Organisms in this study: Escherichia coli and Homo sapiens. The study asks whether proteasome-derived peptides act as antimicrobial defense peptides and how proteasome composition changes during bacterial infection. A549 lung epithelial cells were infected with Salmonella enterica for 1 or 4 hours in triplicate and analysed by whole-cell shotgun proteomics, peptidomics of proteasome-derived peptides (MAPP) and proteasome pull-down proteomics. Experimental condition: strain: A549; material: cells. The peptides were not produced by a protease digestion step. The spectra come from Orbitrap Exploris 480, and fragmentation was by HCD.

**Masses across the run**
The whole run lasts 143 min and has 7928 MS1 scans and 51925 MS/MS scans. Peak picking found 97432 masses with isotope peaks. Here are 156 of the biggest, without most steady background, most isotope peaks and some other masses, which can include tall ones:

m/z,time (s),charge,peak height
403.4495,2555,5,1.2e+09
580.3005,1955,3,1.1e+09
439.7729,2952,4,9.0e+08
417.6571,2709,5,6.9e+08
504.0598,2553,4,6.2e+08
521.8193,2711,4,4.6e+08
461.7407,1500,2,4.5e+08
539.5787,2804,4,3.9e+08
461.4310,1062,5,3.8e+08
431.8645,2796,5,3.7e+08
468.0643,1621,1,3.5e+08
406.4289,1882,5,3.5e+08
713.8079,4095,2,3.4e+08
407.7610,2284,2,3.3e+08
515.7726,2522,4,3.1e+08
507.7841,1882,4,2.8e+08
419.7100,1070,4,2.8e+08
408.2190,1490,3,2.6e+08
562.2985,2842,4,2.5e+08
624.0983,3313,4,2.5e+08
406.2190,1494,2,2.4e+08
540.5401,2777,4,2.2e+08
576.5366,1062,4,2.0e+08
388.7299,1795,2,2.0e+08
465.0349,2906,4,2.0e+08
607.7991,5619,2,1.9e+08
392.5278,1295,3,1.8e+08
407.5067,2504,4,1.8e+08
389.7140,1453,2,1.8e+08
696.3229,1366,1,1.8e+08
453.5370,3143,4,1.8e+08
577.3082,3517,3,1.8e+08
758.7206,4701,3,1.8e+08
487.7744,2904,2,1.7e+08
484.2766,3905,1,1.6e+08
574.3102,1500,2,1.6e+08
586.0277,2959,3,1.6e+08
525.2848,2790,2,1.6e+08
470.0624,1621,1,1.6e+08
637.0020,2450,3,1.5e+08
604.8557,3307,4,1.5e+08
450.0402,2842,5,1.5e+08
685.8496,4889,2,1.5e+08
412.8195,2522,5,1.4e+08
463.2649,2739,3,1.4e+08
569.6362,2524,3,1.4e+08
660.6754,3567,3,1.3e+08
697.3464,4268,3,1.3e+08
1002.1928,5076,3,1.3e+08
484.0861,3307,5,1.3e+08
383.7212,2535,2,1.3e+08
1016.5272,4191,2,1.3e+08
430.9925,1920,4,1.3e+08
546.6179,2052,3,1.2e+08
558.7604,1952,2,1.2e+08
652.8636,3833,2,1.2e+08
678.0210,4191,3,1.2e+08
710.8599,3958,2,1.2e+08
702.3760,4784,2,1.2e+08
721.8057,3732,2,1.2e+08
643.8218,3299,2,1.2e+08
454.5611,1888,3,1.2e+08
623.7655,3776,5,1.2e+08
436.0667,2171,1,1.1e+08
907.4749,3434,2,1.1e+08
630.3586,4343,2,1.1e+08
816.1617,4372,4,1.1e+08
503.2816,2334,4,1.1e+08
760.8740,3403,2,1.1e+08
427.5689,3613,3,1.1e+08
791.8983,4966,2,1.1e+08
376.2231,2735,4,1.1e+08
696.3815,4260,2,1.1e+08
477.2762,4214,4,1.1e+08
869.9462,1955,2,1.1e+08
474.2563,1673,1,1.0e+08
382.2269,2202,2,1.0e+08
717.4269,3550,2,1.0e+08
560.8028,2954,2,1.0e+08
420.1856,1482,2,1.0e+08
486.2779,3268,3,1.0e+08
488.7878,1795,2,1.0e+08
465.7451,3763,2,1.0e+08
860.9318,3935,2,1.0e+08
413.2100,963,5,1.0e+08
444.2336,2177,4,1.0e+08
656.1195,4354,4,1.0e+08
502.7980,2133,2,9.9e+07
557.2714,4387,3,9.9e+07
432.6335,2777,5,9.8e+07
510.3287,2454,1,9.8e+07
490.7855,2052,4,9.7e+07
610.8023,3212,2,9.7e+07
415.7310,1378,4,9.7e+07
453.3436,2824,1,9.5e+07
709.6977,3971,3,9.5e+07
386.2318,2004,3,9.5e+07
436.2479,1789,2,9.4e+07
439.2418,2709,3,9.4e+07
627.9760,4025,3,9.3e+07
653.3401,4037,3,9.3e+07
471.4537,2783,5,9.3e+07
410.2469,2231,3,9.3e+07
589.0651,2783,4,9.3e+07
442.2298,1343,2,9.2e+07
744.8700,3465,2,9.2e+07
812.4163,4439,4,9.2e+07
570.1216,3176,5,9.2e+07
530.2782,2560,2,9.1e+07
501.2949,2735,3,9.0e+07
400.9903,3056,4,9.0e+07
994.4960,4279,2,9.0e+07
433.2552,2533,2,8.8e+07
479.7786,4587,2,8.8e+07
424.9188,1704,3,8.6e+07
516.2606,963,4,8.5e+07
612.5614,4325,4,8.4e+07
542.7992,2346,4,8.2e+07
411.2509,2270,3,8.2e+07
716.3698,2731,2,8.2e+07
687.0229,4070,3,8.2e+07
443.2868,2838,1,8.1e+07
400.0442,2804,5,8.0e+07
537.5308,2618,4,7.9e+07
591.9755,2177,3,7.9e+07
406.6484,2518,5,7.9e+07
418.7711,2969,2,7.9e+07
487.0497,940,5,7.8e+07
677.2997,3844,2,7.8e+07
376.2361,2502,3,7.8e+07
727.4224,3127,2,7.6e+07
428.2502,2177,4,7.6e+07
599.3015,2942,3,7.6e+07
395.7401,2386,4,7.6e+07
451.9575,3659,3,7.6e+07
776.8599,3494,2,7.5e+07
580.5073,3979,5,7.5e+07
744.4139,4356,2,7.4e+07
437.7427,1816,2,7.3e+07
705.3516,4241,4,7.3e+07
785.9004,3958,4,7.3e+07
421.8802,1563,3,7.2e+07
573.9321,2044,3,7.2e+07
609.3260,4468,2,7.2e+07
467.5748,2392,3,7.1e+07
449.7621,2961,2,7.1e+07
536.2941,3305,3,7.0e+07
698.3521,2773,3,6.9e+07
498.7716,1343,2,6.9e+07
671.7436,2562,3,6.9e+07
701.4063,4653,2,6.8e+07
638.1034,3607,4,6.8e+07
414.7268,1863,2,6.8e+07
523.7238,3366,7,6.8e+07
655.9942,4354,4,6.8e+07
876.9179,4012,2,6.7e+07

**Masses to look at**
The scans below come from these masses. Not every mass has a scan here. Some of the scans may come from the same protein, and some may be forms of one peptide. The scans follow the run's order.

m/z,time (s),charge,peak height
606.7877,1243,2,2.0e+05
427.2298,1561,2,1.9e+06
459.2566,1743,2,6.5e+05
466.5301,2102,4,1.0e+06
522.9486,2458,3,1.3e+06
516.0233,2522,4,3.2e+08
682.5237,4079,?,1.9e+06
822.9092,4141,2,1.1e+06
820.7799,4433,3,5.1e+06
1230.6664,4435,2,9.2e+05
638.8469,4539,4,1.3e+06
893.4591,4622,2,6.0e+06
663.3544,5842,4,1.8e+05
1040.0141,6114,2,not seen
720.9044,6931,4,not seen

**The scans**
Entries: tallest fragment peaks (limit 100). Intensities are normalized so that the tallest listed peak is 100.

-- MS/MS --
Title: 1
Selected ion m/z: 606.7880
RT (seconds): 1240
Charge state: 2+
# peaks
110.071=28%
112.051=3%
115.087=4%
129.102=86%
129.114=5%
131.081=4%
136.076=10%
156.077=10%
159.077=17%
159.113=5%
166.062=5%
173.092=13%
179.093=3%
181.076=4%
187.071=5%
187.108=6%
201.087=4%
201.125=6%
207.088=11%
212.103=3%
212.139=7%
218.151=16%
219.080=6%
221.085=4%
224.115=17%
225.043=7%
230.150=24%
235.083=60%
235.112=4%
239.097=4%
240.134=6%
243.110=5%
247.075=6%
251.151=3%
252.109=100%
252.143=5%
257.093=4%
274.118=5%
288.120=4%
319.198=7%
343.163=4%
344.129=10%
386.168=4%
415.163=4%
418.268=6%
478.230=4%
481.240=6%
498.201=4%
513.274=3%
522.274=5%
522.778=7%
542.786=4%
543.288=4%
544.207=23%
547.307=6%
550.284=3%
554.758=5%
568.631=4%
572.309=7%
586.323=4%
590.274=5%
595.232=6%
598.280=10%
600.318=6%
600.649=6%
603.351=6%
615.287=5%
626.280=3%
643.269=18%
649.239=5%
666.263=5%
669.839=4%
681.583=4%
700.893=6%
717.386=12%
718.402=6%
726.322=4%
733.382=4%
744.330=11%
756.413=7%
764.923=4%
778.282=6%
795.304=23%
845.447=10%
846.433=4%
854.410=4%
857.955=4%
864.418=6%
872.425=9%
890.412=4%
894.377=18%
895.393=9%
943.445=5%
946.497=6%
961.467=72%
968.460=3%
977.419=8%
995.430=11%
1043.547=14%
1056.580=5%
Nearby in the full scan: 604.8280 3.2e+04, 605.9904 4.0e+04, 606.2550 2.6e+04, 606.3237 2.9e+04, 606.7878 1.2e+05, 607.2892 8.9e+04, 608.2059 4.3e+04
Matched peaks: imm. H 110.071 | DA-CO internal 159.077 | AE-CO internal 173.092 | DA internal 187.071 | AE internal 201.087 | y2-NH3 201.125 | TK-H2O internal 212.139 | y2 218.151 | MD-CO internal 219.080 | a2 224.115 | TK internal 230.150 | b2-NH3 235.083 | MD internal 247.075 | b2 252.109 | y3 319.198 | PMD internal 344.129 | PMDA internal 415.163 | y4 418.268 | y9(2+) 481.240 | PMDAE internal 544.207 | y5 547.307 | b5 595.232 | prec-NH3(2+) 598.280 | b6-NH3 649.239 | b6 666.263 | y7 733.382 | b7-NH3 778.282 | b7 795.304 | y8 864.418 | b8 894.377 | y9-H2O 943.445 | y9 961.467 | b9-H2O 977.419 | b9 995.430
Candidate: NHPMDAEVTKA [0.99]

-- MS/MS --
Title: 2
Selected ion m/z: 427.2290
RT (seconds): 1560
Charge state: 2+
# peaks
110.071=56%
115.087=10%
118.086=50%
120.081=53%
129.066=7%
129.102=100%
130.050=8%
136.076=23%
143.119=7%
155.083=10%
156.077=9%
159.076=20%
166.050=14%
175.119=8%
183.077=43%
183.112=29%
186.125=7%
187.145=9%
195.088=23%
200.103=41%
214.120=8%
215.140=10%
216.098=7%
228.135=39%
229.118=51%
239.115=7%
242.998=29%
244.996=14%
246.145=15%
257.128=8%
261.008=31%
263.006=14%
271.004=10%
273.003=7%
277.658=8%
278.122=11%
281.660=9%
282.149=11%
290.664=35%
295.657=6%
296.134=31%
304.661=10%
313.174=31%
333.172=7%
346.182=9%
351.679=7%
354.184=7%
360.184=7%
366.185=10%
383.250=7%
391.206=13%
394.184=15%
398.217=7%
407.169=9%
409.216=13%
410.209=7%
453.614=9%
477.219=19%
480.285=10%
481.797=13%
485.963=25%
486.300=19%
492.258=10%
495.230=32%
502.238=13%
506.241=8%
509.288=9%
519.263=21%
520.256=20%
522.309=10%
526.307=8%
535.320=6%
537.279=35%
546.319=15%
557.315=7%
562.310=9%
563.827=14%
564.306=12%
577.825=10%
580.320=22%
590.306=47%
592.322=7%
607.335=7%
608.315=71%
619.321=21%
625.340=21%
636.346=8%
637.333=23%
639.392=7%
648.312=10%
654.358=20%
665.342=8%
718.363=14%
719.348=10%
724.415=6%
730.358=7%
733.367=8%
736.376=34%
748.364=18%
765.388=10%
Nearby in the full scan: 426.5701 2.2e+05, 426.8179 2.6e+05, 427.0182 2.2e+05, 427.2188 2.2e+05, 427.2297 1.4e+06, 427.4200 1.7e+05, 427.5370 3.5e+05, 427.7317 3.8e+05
Matched peaks: imm. H 110.071 | y1 118.086 | b2-NH3 183.077 | b2 200.103 | y2-H2O 228.135 | y2-NH3 229.118 | b3-H2O 239.115 | y2 246.145 | b6-H2O(2+) 295.657 | GHT internal 296.134 | b6(2+) 304.661 | b4 394.184 | b5-H2O 477.219 | b5 495.230 | a6 580.320 | b6-H2O 590.306 | b6 608.315 | y6-H2O 636.346 | y6-NH3 637.333 | y6 654.358 | b7-H2O 718.363 | b7-NH3 719.348 | b7 736.376 | y7-NH3 765.388
Candidate: AQGHTLQV [0.98]

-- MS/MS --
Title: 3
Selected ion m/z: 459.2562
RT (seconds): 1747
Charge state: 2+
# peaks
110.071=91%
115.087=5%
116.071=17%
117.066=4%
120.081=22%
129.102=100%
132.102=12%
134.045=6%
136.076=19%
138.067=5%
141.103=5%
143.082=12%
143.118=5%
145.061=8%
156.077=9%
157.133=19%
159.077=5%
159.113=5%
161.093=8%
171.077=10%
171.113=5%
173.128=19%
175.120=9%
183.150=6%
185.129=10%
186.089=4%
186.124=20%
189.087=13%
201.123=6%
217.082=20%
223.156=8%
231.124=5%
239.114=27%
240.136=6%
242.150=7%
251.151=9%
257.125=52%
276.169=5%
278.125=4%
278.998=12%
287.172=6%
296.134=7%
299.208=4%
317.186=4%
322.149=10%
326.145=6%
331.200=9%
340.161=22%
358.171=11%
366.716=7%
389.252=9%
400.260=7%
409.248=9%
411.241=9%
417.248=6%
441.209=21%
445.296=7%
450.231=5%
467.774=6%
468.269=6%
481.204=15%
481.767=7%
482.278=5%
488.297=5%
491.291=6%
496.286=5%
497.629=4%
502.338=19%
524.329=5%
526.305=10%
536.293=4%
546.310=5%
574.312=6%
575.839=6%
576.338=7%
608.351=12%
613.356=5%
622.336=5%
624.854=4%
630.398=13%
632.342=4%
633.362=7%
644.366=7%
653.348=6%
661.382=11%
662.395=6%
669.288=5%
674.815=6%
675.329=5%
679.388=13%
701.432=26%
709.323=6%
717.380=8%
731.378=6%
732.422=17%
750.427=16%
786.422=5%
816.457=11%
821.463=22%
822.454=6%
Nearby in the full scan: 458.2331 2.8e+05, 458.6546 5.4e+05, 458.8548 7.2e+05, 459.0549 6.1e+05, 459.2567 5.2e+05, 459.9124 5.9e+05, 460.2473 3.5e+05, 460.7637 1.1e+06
Matched peaks: y1 175.120 | a2 189.087 | b2 217.082 | y2 276.169 | y3 389.252 | y4 502.338 | y5 630.398 | y6 701.432 | y7 816.457
Candidate: TDAQILTR [0.90]
Probably co-isolated: SGGNAGIAAAYAARK/3 at m/z 459.91, with b2 145.061 | y5 608.351 | y6 679.388 | y7 750.427 | y8 821.463

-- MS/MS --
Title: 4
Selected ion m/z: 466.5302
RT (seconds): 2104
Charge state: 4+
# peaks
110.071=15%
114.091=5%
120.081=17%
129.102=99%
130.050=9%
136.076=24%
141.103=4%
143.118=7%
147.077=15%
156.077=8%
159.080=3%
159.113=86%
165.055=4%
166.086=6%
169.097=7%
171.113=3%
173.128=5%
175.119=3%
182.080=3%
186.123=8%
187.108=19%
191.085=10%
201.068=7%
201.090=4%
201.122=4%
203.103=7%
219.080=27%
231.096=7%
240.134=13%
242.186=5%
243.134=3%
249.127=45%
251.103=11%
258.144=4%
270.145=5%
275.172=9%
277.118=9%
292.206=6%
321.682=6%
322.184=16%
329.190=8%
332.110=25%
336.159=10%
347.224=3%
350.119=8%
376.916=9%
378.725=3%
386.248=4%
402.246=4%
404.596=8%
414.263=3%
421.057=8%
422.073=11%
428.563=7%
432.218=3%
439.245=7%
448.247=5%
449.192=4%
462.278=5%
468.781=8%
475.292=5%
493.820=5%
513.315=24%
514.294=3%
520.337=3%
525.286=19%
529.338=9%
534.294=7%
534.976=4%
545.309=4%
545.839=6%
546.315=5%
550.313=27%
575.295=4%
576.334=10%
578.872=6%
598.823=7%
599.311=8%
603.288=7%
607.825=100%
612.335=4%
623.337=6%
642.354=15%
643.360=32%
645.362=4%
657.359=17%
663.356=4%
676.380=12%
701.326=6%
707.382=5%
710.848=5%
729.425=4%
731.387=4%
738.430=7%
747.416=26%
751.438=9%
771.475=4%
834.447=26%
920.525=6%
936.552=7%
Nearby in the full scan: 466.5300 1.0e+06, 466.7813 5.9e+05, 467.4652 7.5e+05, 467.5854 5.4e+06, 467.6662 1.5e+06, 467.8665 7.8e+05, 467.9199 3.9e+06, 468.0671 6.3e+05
Matched peaks: imm. F 120.081 | y1-NH3 130.050 | y1 147.077 | b2-NH3 169.097 | b2 186.123 | y2-NH3 258.144 | y2 275.172 | b5(2+) 292.206 | b7-H2O(2+) 347.224 | b11(3+) 386.248 | y8(2+) 439.245 | prec-NH3(4+) 462.278 | y4 475.292 | b9(2+) 493.820 | b10-H2O(2+) 520.337 | b10(2+) 529.338 | y5 576.334 | b11(2+) 578.872 | y11(2+) 612.335 | y6 707.382 | b14-H2O(2+) 729.425 | b14(2+) 738.430
Candidate: GKRLKGAFKAVMTSIKQ [0.90]

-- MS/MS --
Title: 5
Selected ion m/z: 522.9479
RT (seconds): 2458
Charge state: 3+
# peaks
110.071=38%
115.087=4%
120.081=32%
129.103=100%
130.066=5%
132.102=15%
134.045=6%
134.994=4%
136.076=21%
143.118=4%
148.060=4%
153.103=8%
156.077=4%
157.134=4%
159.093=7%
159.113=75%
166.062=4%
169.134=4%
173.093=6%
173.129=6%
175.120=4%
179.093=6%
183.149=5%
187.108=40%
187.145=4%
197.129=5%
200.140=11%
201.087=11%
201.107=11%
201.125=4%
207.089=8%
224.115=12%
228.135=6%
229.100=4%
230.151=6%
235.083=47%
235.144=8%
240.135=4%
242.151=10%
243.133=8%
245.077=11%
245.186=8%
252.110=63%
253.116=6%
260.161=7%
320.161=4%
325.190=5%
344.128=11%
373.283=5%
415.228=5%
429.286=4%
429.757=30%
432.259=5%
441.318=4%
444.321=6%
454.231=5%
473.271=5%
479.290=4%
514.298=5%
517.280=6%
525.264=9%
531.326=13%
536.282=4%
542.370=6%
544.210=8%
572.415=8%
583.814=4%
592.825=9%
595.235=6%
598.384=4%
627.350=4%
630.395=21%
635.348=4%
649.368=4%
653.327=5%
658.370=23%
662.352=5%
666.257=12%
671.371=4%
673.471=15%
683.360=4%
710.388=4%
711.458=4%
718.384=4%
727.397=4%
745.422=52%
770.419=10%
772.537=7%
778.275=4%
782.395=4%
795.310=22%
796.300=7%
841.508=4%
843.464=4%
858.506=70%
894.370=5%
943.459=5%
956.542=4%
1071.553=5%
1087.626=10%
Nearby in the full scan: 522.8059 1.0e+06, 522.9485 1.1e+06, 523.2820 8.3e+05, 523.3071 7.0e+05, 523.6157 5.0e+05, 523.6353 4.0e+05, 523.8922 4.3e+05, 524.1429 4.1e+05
Compared with scan 1, this peptide measures about 354.26 Da heavier. Recurring here: that scan's b2, b5, b6, b7 and b8. Moved by the same mass, divided by the ion's charge: that scan's y2 to 572.415 (y5 here), y3 to 673.471 (y6 here), y4 to 772.537 (y7 here), y7 to 1087.626 (y10 here), y9(2+) to 658.370 (y12(2+) here).
Matched peaks: imm. H 110.071 | y1 132.102 | y3(2+) 187.145 | a2 224.115 | b2-NH3 235.083 | y2 245.186 | b2 252.110 | PMD internal 344.128 | y3 373.283 | TKAK internal 429.286 | KAKL internal 441.318 | y4 444.321 | prec-NH3(3+) 517.280 | PMDAE internal 544.210 | y5 572.415 | b5 595.235 | y12-H2O(2+) 649.368 | b12-NH3(2+) 653.327 | y12(2+) 658.370 | b6 666.257 | y6 673.471 | b13(2+) 718.384 | y7 772.537 | b7-NH3 778.275 | b7 795.310 | b8 894.370 | y10 1087.626
Candidate: NHPMDAEVTKAKLL [0.99]
Probably co-isolated: SVLDVVRKE/2 at m/z 522.81, with y1 148.060 | b2 187.108 | y3 432.259 | y4 531.326 | y5 630.395 | y6 745.422 | y7 858.506

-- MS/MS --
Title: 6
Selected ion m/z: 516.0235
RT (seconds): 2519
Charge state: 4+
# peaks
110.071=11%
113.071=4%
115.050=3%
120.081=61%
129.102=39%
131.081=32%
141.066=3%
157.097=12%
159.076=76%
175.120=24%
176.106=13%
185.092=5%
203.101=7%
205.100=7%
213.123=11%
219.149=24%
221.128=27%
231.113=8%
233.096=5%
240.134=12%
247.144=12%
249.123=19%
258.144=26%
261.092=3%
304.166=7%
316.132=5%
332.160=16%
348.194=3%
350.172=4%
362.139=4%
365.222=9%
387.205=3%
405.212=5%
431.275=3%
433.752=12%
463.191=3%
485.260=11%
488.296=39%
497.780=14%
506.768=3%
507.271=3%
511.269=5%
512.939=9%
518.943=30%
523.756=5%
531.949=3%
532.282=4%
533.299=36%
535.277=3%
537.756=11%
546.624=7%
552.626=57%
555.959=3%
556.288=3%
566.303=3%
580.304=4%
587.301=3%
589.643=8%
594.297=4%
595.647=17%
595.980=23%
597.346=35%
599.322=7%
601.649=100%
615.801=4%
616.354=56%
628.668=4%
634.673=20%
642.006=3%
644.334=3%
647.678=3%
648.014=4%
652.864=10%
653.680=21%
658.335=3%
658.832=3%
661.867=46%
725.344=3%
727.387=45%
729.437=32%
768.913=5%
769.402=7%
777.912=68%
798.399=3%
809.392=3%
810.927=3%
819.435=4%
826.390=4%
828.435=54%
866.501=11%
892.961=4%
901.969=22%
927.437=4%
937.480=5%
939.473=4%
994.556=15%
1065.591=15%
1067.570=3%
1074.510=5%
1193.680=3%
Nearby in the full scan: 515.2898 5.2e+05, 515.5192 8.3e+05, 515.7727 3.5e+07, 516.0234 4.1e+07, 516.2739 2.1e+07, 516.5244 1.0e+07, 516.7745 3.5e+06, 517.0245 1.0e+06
Matched peaks: imm. H 110.071 | imm. F 120.081 | y2-NH3 261.092 | y6(2+) 365.222 | y7(2+) 433.752 | y4-H2O 485.260 | y10-H2O(2+) 532.282 | y5-NH3 599.322 | y5 616.354 | y12-H2O(2+) 652.864 | y12(2+) 661.867 | y6 729.437 | b15-H2O(2+) 819.435 | b15(2+) 828.435 | y7 866.501
Candidate: FLAFMEQLGTGHLLPKQM [0.70]

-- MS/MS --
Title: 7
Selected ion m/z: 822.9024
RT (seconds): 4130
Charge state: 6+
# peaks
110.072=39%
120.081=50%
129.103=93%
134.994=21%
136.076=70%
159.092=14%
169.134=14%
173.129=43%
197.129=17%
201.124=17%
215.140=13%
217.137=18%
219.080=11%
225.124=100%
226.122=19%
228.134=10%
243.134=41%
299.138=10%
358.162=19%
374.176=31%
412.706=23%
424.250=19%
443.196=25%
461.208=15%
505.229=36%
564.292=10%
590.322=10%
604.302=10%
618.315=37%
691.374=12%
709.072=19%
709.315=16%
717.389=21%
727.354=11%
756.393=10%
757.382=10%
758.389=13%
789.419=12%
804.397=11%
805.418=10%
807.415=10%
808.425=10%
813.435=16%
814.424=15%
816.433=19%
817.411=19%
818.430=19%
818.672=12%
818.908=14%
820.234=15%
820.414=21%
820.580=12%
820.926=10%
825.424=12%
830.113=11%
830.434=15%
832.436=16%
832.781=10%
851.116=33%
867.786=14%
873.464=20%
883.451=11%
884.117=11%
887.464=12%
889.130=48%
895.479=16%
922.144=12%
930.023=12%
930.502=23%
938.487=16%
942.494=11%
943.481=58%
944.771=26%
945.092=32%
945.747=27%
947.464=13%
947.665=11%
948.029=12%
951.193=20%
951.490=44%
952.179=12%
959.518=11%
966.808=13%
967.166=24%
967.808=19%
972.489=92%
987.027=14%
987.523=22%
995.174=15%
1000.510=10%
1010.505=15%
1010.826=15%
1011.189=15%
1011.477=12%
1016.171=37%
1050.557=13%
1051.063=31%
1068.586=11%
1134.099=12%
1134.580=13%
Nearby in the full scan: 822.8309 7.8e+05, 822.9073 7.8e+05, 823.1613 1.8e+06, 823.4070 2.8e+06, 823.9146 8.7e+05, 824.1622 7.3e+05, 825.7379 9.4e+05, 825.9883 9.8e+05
Matched peaks: none
Candidate: unknown

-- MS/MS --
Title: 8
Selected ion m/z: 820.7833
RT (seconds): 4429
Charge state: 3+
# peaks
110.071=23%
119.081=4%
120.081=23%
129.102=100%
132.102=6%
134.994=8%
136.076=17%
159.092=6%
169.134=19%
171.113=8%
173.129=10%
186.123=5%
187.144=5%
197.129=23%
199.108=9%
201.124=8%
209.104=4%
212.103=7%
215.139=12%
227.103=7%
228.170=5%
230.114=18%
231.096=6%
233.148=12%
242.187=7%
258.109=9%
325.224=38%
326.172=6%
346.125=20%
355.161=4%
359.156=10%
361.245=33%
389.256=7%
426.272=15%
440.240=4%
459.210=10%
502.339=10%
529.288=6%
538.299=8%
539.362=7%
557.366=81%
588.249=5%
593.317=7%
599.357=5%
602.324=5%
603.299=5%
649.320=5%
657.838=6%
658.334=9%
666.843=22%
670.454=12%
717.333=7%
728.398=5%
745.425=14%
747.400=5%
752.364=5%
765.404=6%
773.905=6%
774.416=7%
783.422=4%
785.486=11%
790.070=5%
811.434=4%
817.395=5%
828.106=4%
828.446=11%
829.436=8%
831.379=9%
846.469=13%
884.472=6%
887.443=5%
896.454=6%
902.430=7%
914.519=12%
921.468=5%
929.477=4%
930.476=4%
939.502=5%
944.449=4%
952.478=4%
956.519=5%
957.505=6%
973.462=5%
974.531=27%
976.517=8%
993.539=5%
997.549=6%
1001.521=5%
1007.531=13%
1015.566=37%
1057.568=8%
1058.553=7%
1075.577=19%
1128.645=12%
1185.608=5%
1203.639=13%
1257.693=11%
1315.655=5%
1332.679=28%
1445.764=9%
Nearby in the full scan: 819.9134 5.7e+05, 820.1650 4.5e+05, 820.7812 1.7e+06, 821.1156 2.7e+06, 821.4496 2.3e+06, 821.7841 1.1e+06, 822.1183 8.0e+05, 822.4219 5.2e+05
Matched peaks: imm. F 120.081 | y1 132.102 | PV-CO internal 169.134 | b3-H2O(2+) 186.123 | PV internal 197.129 | TQ-H2O internal 212.103 | y2-H2O 215.139 | VK internal 228.170 | TQ internal 230.114 | ET internal 231.096 | y2 233.148 | b2 242.187 | QE internal 258.109 | PVK internal 325.224 | DIP internal 326.172 | TED internal 346.125 | ETQ internal 359.156 | y3 361.245 | b3 389.256 | PVKT internal 426.272 | ITED internal 459.210 | b4 502.339 | b9-H2O(2+) 529.288 | b9(2+) 538.299 | y5 557.366 | b10-H2O(2+) 593.317 | b5-NH3 599.357 | b10(2+) 602.324 | b11-H2O(2+) 657.838 | b11-NH3(2+) 658.334 | b11(2+) 666.843 | y6 670.454 | b6-NH3 728.398 | b6 745.425 | b13-NH3(2+) 765.404 | b13(2+) 773.905 | b7 846.469 | y8 914.519 | b16(2+) 952.478 | b8-H2O 956.519 | b8-NH3 957.505 | b8 974.531 | y9-H2O 997.549 | y9 1015.566 | b9-H2O 1057.568 | b9-NH3 1058.553 | b9 1075.577 | y10 1128.645 | b10 1203.639 | y11 1257.693 | b11-NH3 1315.655 | b11 1332.679 | b12 1445.764
Candidate: KLFLNETQTQEITEDIPVKTL [0.99]

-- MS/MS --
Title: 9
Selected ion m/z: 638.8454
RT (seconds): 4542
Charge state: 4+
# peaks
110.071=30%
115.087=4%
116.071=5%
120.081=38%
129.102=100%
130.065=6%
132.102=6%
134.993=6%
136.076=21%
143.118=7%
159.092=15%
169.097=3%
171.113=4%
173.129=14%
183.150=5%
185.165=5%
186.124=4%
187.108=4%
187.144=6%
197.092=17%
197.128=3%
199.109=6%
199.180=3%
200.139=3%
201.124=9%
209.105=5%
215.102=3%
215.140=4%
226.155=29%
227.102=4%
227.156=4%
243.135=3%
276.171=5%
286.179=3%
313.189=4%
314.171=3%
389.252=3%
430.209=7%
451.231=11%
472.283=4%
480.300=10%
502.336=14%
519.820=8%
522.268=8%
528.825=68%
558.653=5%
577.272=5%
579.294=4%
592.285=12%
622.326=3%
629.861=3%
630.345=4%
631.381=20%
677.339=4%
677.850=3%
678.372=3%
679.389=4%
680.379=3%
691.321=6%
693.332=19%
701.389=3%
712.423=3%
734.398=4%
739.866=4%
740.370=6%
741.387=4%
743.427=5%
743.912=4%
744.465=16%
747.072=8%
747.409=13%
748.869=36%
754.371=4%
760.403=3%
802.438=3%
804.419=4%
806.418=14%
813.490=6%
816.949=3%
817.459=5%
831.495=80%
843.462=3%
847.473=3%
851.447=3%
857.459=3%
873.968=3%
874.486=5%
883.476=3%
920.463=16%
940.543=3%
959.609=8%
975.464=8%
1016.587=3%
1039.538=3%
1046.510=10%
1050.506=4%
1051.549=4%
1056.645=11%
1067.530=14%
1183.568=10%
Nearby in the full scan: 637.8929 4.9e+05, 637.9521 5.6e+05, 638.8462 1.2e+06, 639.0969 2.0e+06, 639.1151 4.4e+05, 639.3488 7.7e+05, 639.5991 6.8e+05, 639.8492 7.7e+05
Matched peaks: imm. H 110.071 | a1 116.071 | imm. F 120.081 | y1 132.102 | AV-CO internal 143.118 | imm. W 159.092 | AV internal 171.113 | SL-CO internal 173.129 | y3-H2O(2+) 186.124 | a2 187.108 | b2-H2O 197.092 | SL internal 201.124 | HA internal 209.105 | b2 215.102 | y2-H2O 215.140 | PK internal 226.155 | LE internal 243.135 | FK internal 276.171 | a3 286.179 | PKS internal 313.189 | b3 314.171 | y3 389.252 | KWD internal 430.209 | b4 451.231 | y8(2+) 480.300 | y4 502.336 | y9-H2O(2+) 519.820 | b5 522.268 | y9(2+) 528.825 | b6 579.294 | y5 631.381 | b7 693.332 | y18(3+) 701.389 | b13-H2O(2+) 739.866 | b13-H2O(2+) 13C 740.370 | y12(2+) 743.427 | y6 744.465 | y19(3+) 747.072 | y19(3+) 13C 747.409 | b13(2+) 748.869 | b8 806.418 | y7-H2O 813.490 | y7 831.495 | b9 920.463 | a10 1039.538 | b10-NH3 1050.506 | y9 1056.645 | b10 1067.530
Candidate: (ac)-TAVHAGNINFKWDPKSLEIRTL [0.99]

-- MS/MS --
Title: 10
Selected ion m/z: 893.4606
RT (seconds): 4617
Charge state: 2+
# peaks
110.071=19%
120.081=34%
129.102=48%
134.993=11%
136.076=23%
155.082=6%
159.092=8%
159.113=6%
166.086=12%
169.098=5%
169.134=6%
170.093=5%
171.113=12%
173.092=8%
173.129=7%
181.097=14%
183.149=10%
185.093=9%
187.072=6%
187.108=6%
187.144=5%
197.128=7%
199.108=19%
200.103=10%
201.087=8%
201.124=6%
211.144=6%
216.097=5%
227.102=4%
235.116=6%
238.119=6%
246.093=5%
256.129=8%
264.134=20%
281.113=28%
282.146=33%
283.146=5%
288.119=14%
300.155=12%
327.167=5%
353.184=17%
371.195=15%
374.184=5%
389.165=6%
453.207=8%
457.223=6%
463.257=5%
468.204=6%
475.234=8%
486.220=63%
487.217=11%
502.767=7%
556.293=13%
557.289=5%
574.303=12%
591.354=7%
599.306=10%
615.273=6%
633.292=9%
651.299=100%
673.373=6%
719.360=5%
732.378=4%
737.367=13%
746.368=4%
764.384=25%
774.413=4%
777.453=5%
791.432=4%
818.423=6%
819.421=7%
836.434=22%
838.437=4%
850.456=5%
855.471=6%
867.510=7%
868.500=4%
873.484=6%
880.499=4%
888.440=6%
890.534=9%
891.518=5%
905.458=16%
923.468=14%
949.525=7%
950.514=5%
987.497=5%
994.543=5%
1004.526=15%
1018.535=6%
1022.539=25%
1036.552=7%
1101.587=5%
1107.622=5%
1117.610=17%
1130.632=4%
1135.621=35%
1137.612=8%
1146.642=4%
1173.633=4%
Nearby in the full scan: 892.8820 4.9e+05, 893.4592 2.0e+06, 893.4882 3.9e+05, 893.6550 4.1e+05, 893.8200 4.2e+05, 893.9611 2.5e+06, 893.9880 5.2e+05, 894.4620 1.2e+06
Matched peaks: imm. F 120.081 | imm. Y 136.076 | TA-H2O internal 155.082 | VS-CO internal 159.113 | y1 166.086 | VS-H2O internal 169.098 | PT-CO internal 171.113 | TA internal 173.092 | TV-CO internal 173.129 | PT-H2O internal 181.097 | LP-CO internal 183.149 | AD internal 187.072 | VS internal 187.108 | PT internal 199.108 | TV internal 201.124 | LP internal 211.144 | b2 246.093 | y2 281.113 | PTT-H2O internal 282.146 | TAD internal 288.119 | PTT internal 300.155 | PTTA internal 371.195 | b3 374.184 | TTAD internal 389.165 | b4-H2O 457.223 | TVYV internal 463.257 | b4 475.234 | PTTAD internal 486.220 | b9-H2O(2+) 502.767 | b5-H2O 556.293 | b5 574.303 | y6-H2O 633.292 | y6 651.299 | b6-H2O 719.360 | b6 737.367 | y7-H2O 746.368 | y7 764.384 | b7-H2O 818.423 | b7 836.434 | b8-H2O 905.458 | b8 923.468 | a9 994.543 | b9-H2O 1004.526 | b9 1022.539 | a10 1107.622 | b10-H2O 1117.610 | b10 1135.621
Candidate: NMKTVYVSVLPTTADF [0.99]

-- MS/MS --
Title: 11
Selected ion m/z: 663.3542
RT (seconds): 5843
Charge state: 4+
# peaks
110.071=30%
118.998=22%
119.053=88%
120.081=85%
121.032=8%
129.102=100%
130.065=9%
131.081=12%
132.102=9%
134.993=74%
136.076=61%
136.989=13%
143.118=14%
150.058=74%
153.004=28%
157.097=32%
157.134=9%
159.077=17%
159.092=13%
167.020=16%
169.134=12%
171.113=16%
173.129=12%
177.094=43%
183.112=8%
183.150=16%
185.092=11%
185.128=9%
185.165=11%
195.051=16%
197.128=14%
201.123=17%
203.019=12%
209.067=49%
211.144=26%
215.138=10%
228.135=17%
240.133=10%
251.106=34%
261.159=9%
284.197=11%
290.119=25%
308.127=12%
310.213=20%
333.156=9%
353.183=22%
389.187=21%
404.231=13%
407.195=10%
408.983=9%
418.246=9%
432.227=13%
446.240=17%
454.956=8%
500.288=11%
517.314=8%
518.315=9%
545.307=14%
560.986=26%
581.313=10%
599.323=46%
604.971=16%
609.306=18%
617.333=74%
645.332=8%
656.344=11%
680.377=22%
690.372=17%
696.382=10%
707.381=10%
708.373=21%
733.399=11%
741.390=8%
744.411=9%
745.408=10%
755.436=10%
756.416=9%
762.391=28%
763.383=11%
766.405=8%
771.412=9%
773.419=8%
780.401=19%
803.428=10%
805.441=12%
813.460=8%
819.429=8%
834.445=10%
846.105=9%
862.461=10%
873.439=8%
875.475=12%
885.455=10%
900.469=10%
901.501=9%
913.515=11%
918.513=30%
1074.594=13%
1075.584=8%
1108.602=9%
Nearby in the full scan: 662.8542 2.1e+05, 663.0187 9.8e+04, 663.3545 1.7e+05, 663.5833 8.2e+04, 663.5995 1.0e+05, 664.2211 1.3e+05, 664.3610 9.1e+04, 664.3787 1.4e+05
Matched peaks: none
Candidate: not identified

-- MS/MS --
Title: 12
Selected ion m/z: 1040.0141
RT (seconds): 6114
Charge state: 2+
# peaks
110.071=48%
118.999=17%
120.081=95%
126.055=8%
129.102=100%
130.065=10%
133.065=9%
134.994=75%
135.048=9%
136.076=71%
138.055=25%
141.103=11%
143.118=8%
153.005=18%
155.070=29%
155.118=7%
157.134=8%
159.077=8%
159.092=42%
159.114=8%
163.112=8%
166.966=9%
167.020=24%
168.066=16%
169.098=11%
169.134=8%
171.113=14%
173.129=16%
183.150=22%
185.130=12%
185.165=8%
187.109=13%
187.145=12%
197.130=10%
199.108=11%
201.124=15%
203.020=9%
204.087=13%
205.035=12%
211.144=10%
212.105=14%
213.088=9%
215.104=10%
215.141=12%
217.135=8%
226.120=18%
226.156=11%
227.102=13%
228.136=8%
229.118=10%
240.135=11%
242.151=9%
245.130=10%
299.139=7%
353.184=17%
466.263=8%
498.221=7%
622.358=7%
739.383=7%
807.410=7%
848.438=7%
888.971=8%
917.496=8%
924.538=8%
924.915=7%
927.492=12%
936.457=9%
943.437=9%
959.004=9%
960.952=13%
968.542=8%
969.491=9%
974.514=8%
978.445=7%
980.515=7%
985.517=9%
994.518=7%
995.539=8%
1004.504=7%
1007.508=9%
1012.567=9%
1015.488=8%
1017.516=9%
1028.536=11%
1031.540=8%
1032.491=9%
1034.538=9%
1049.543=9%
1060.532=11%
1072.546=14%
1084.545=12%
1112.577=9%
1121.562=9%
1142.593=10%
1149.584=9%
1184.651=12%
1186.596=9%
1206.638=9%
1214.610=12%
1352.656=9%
Matched peaks: none
Candidate: no confident match

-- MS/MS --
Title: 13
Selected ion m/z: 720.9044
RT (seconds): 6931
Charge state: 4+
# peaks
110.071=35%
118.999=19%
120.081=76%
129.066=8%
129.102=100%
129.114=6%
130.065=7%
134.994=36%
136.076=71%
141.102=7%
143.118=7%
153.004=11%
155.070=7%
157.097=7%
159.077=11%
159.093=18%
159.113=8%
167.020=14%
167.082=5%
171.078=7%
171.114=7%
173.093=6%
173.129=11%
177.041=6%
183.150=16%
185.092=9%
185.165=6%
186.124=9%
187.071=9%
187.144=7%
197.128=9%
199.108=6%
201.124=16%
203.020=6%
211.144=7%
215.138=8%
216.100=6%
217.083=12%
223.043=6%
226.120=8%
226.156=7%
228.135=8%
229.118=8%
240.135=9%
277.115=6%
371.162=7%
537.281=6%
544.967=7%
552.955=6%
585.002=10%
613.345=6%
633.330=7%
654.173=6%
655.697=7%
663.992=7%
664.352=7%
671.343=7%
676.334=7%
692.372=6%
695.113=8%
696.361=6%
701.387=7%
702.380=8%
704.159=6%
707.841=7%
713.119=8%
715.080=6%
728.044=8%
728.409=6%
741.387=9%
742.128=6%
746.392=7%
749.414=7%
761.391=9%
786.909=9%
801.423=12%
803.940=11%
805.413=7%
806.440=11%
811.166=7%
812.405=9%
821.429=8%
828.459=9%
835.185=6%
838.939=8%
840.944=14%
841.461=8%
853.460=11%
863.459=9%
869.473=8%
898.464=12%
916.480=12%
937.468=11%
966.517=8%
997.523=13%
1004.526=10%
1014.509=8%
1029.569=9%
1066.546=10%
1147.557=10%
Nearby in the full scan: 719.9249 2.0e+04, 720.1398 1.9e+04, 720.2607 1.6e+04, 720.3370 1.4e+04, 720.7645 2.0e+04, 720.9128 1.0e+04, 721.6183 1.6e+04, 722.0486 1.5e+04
Matched peaks: none
Candidate: no peptide assigned

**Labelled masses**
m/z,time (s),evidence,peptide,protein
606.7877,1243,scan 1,NHPMDAEVTKA,AP2A1
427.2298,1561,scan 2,AQGHTLQV,ALDH16A1
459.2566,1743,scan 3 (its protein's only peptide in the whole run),TDAQILTR,RFC2 (rests on one peptide)
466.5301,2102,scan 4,GKRLKGAFKAVMTSIKQ,IARS1
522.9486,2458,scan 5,NHPMDAEVTKAKLL,AP2A1
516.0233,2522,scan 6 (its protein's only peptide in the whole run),FLAFMEQLGTGHLLPKQM (uncertain),"RAB44, if the peptide is right (rests on one peptide)"
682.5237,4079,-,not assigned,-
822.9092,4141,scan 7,not assigned,-
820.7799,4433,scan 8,KLFLNETQTQEITEDIPVKTL,IARS1
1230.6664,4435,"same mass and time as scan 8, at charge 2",KLFLNETQTQEITEDIPVKTL,IARS1
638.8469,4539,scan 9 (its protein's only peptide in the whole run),(ac)-TAVHAGNINFKWDPKSLEIRTL,CTNNA1 (rests on one peptide)
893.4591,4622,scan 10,NMKTVYVSVLPTTADF,IARS1
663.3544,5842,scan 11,not assigned,-
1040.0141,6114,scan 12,not assigned,-
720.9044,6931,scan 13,not assigned,-

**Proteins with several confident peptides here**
- Scans 1 and 5: 2 peptides of AP-2 complex subunit alpha-1 (AP2A1, O95782). These scans cover residues 896-909 of its 977 residues.
- Scans 4, 8 and 10: 3 peptides of Isoleucine--tRNA ligase, cytoplasmic (IARS1, P41252). These scans cover residues 902-918 and 1226-1262 of its 1262 residues.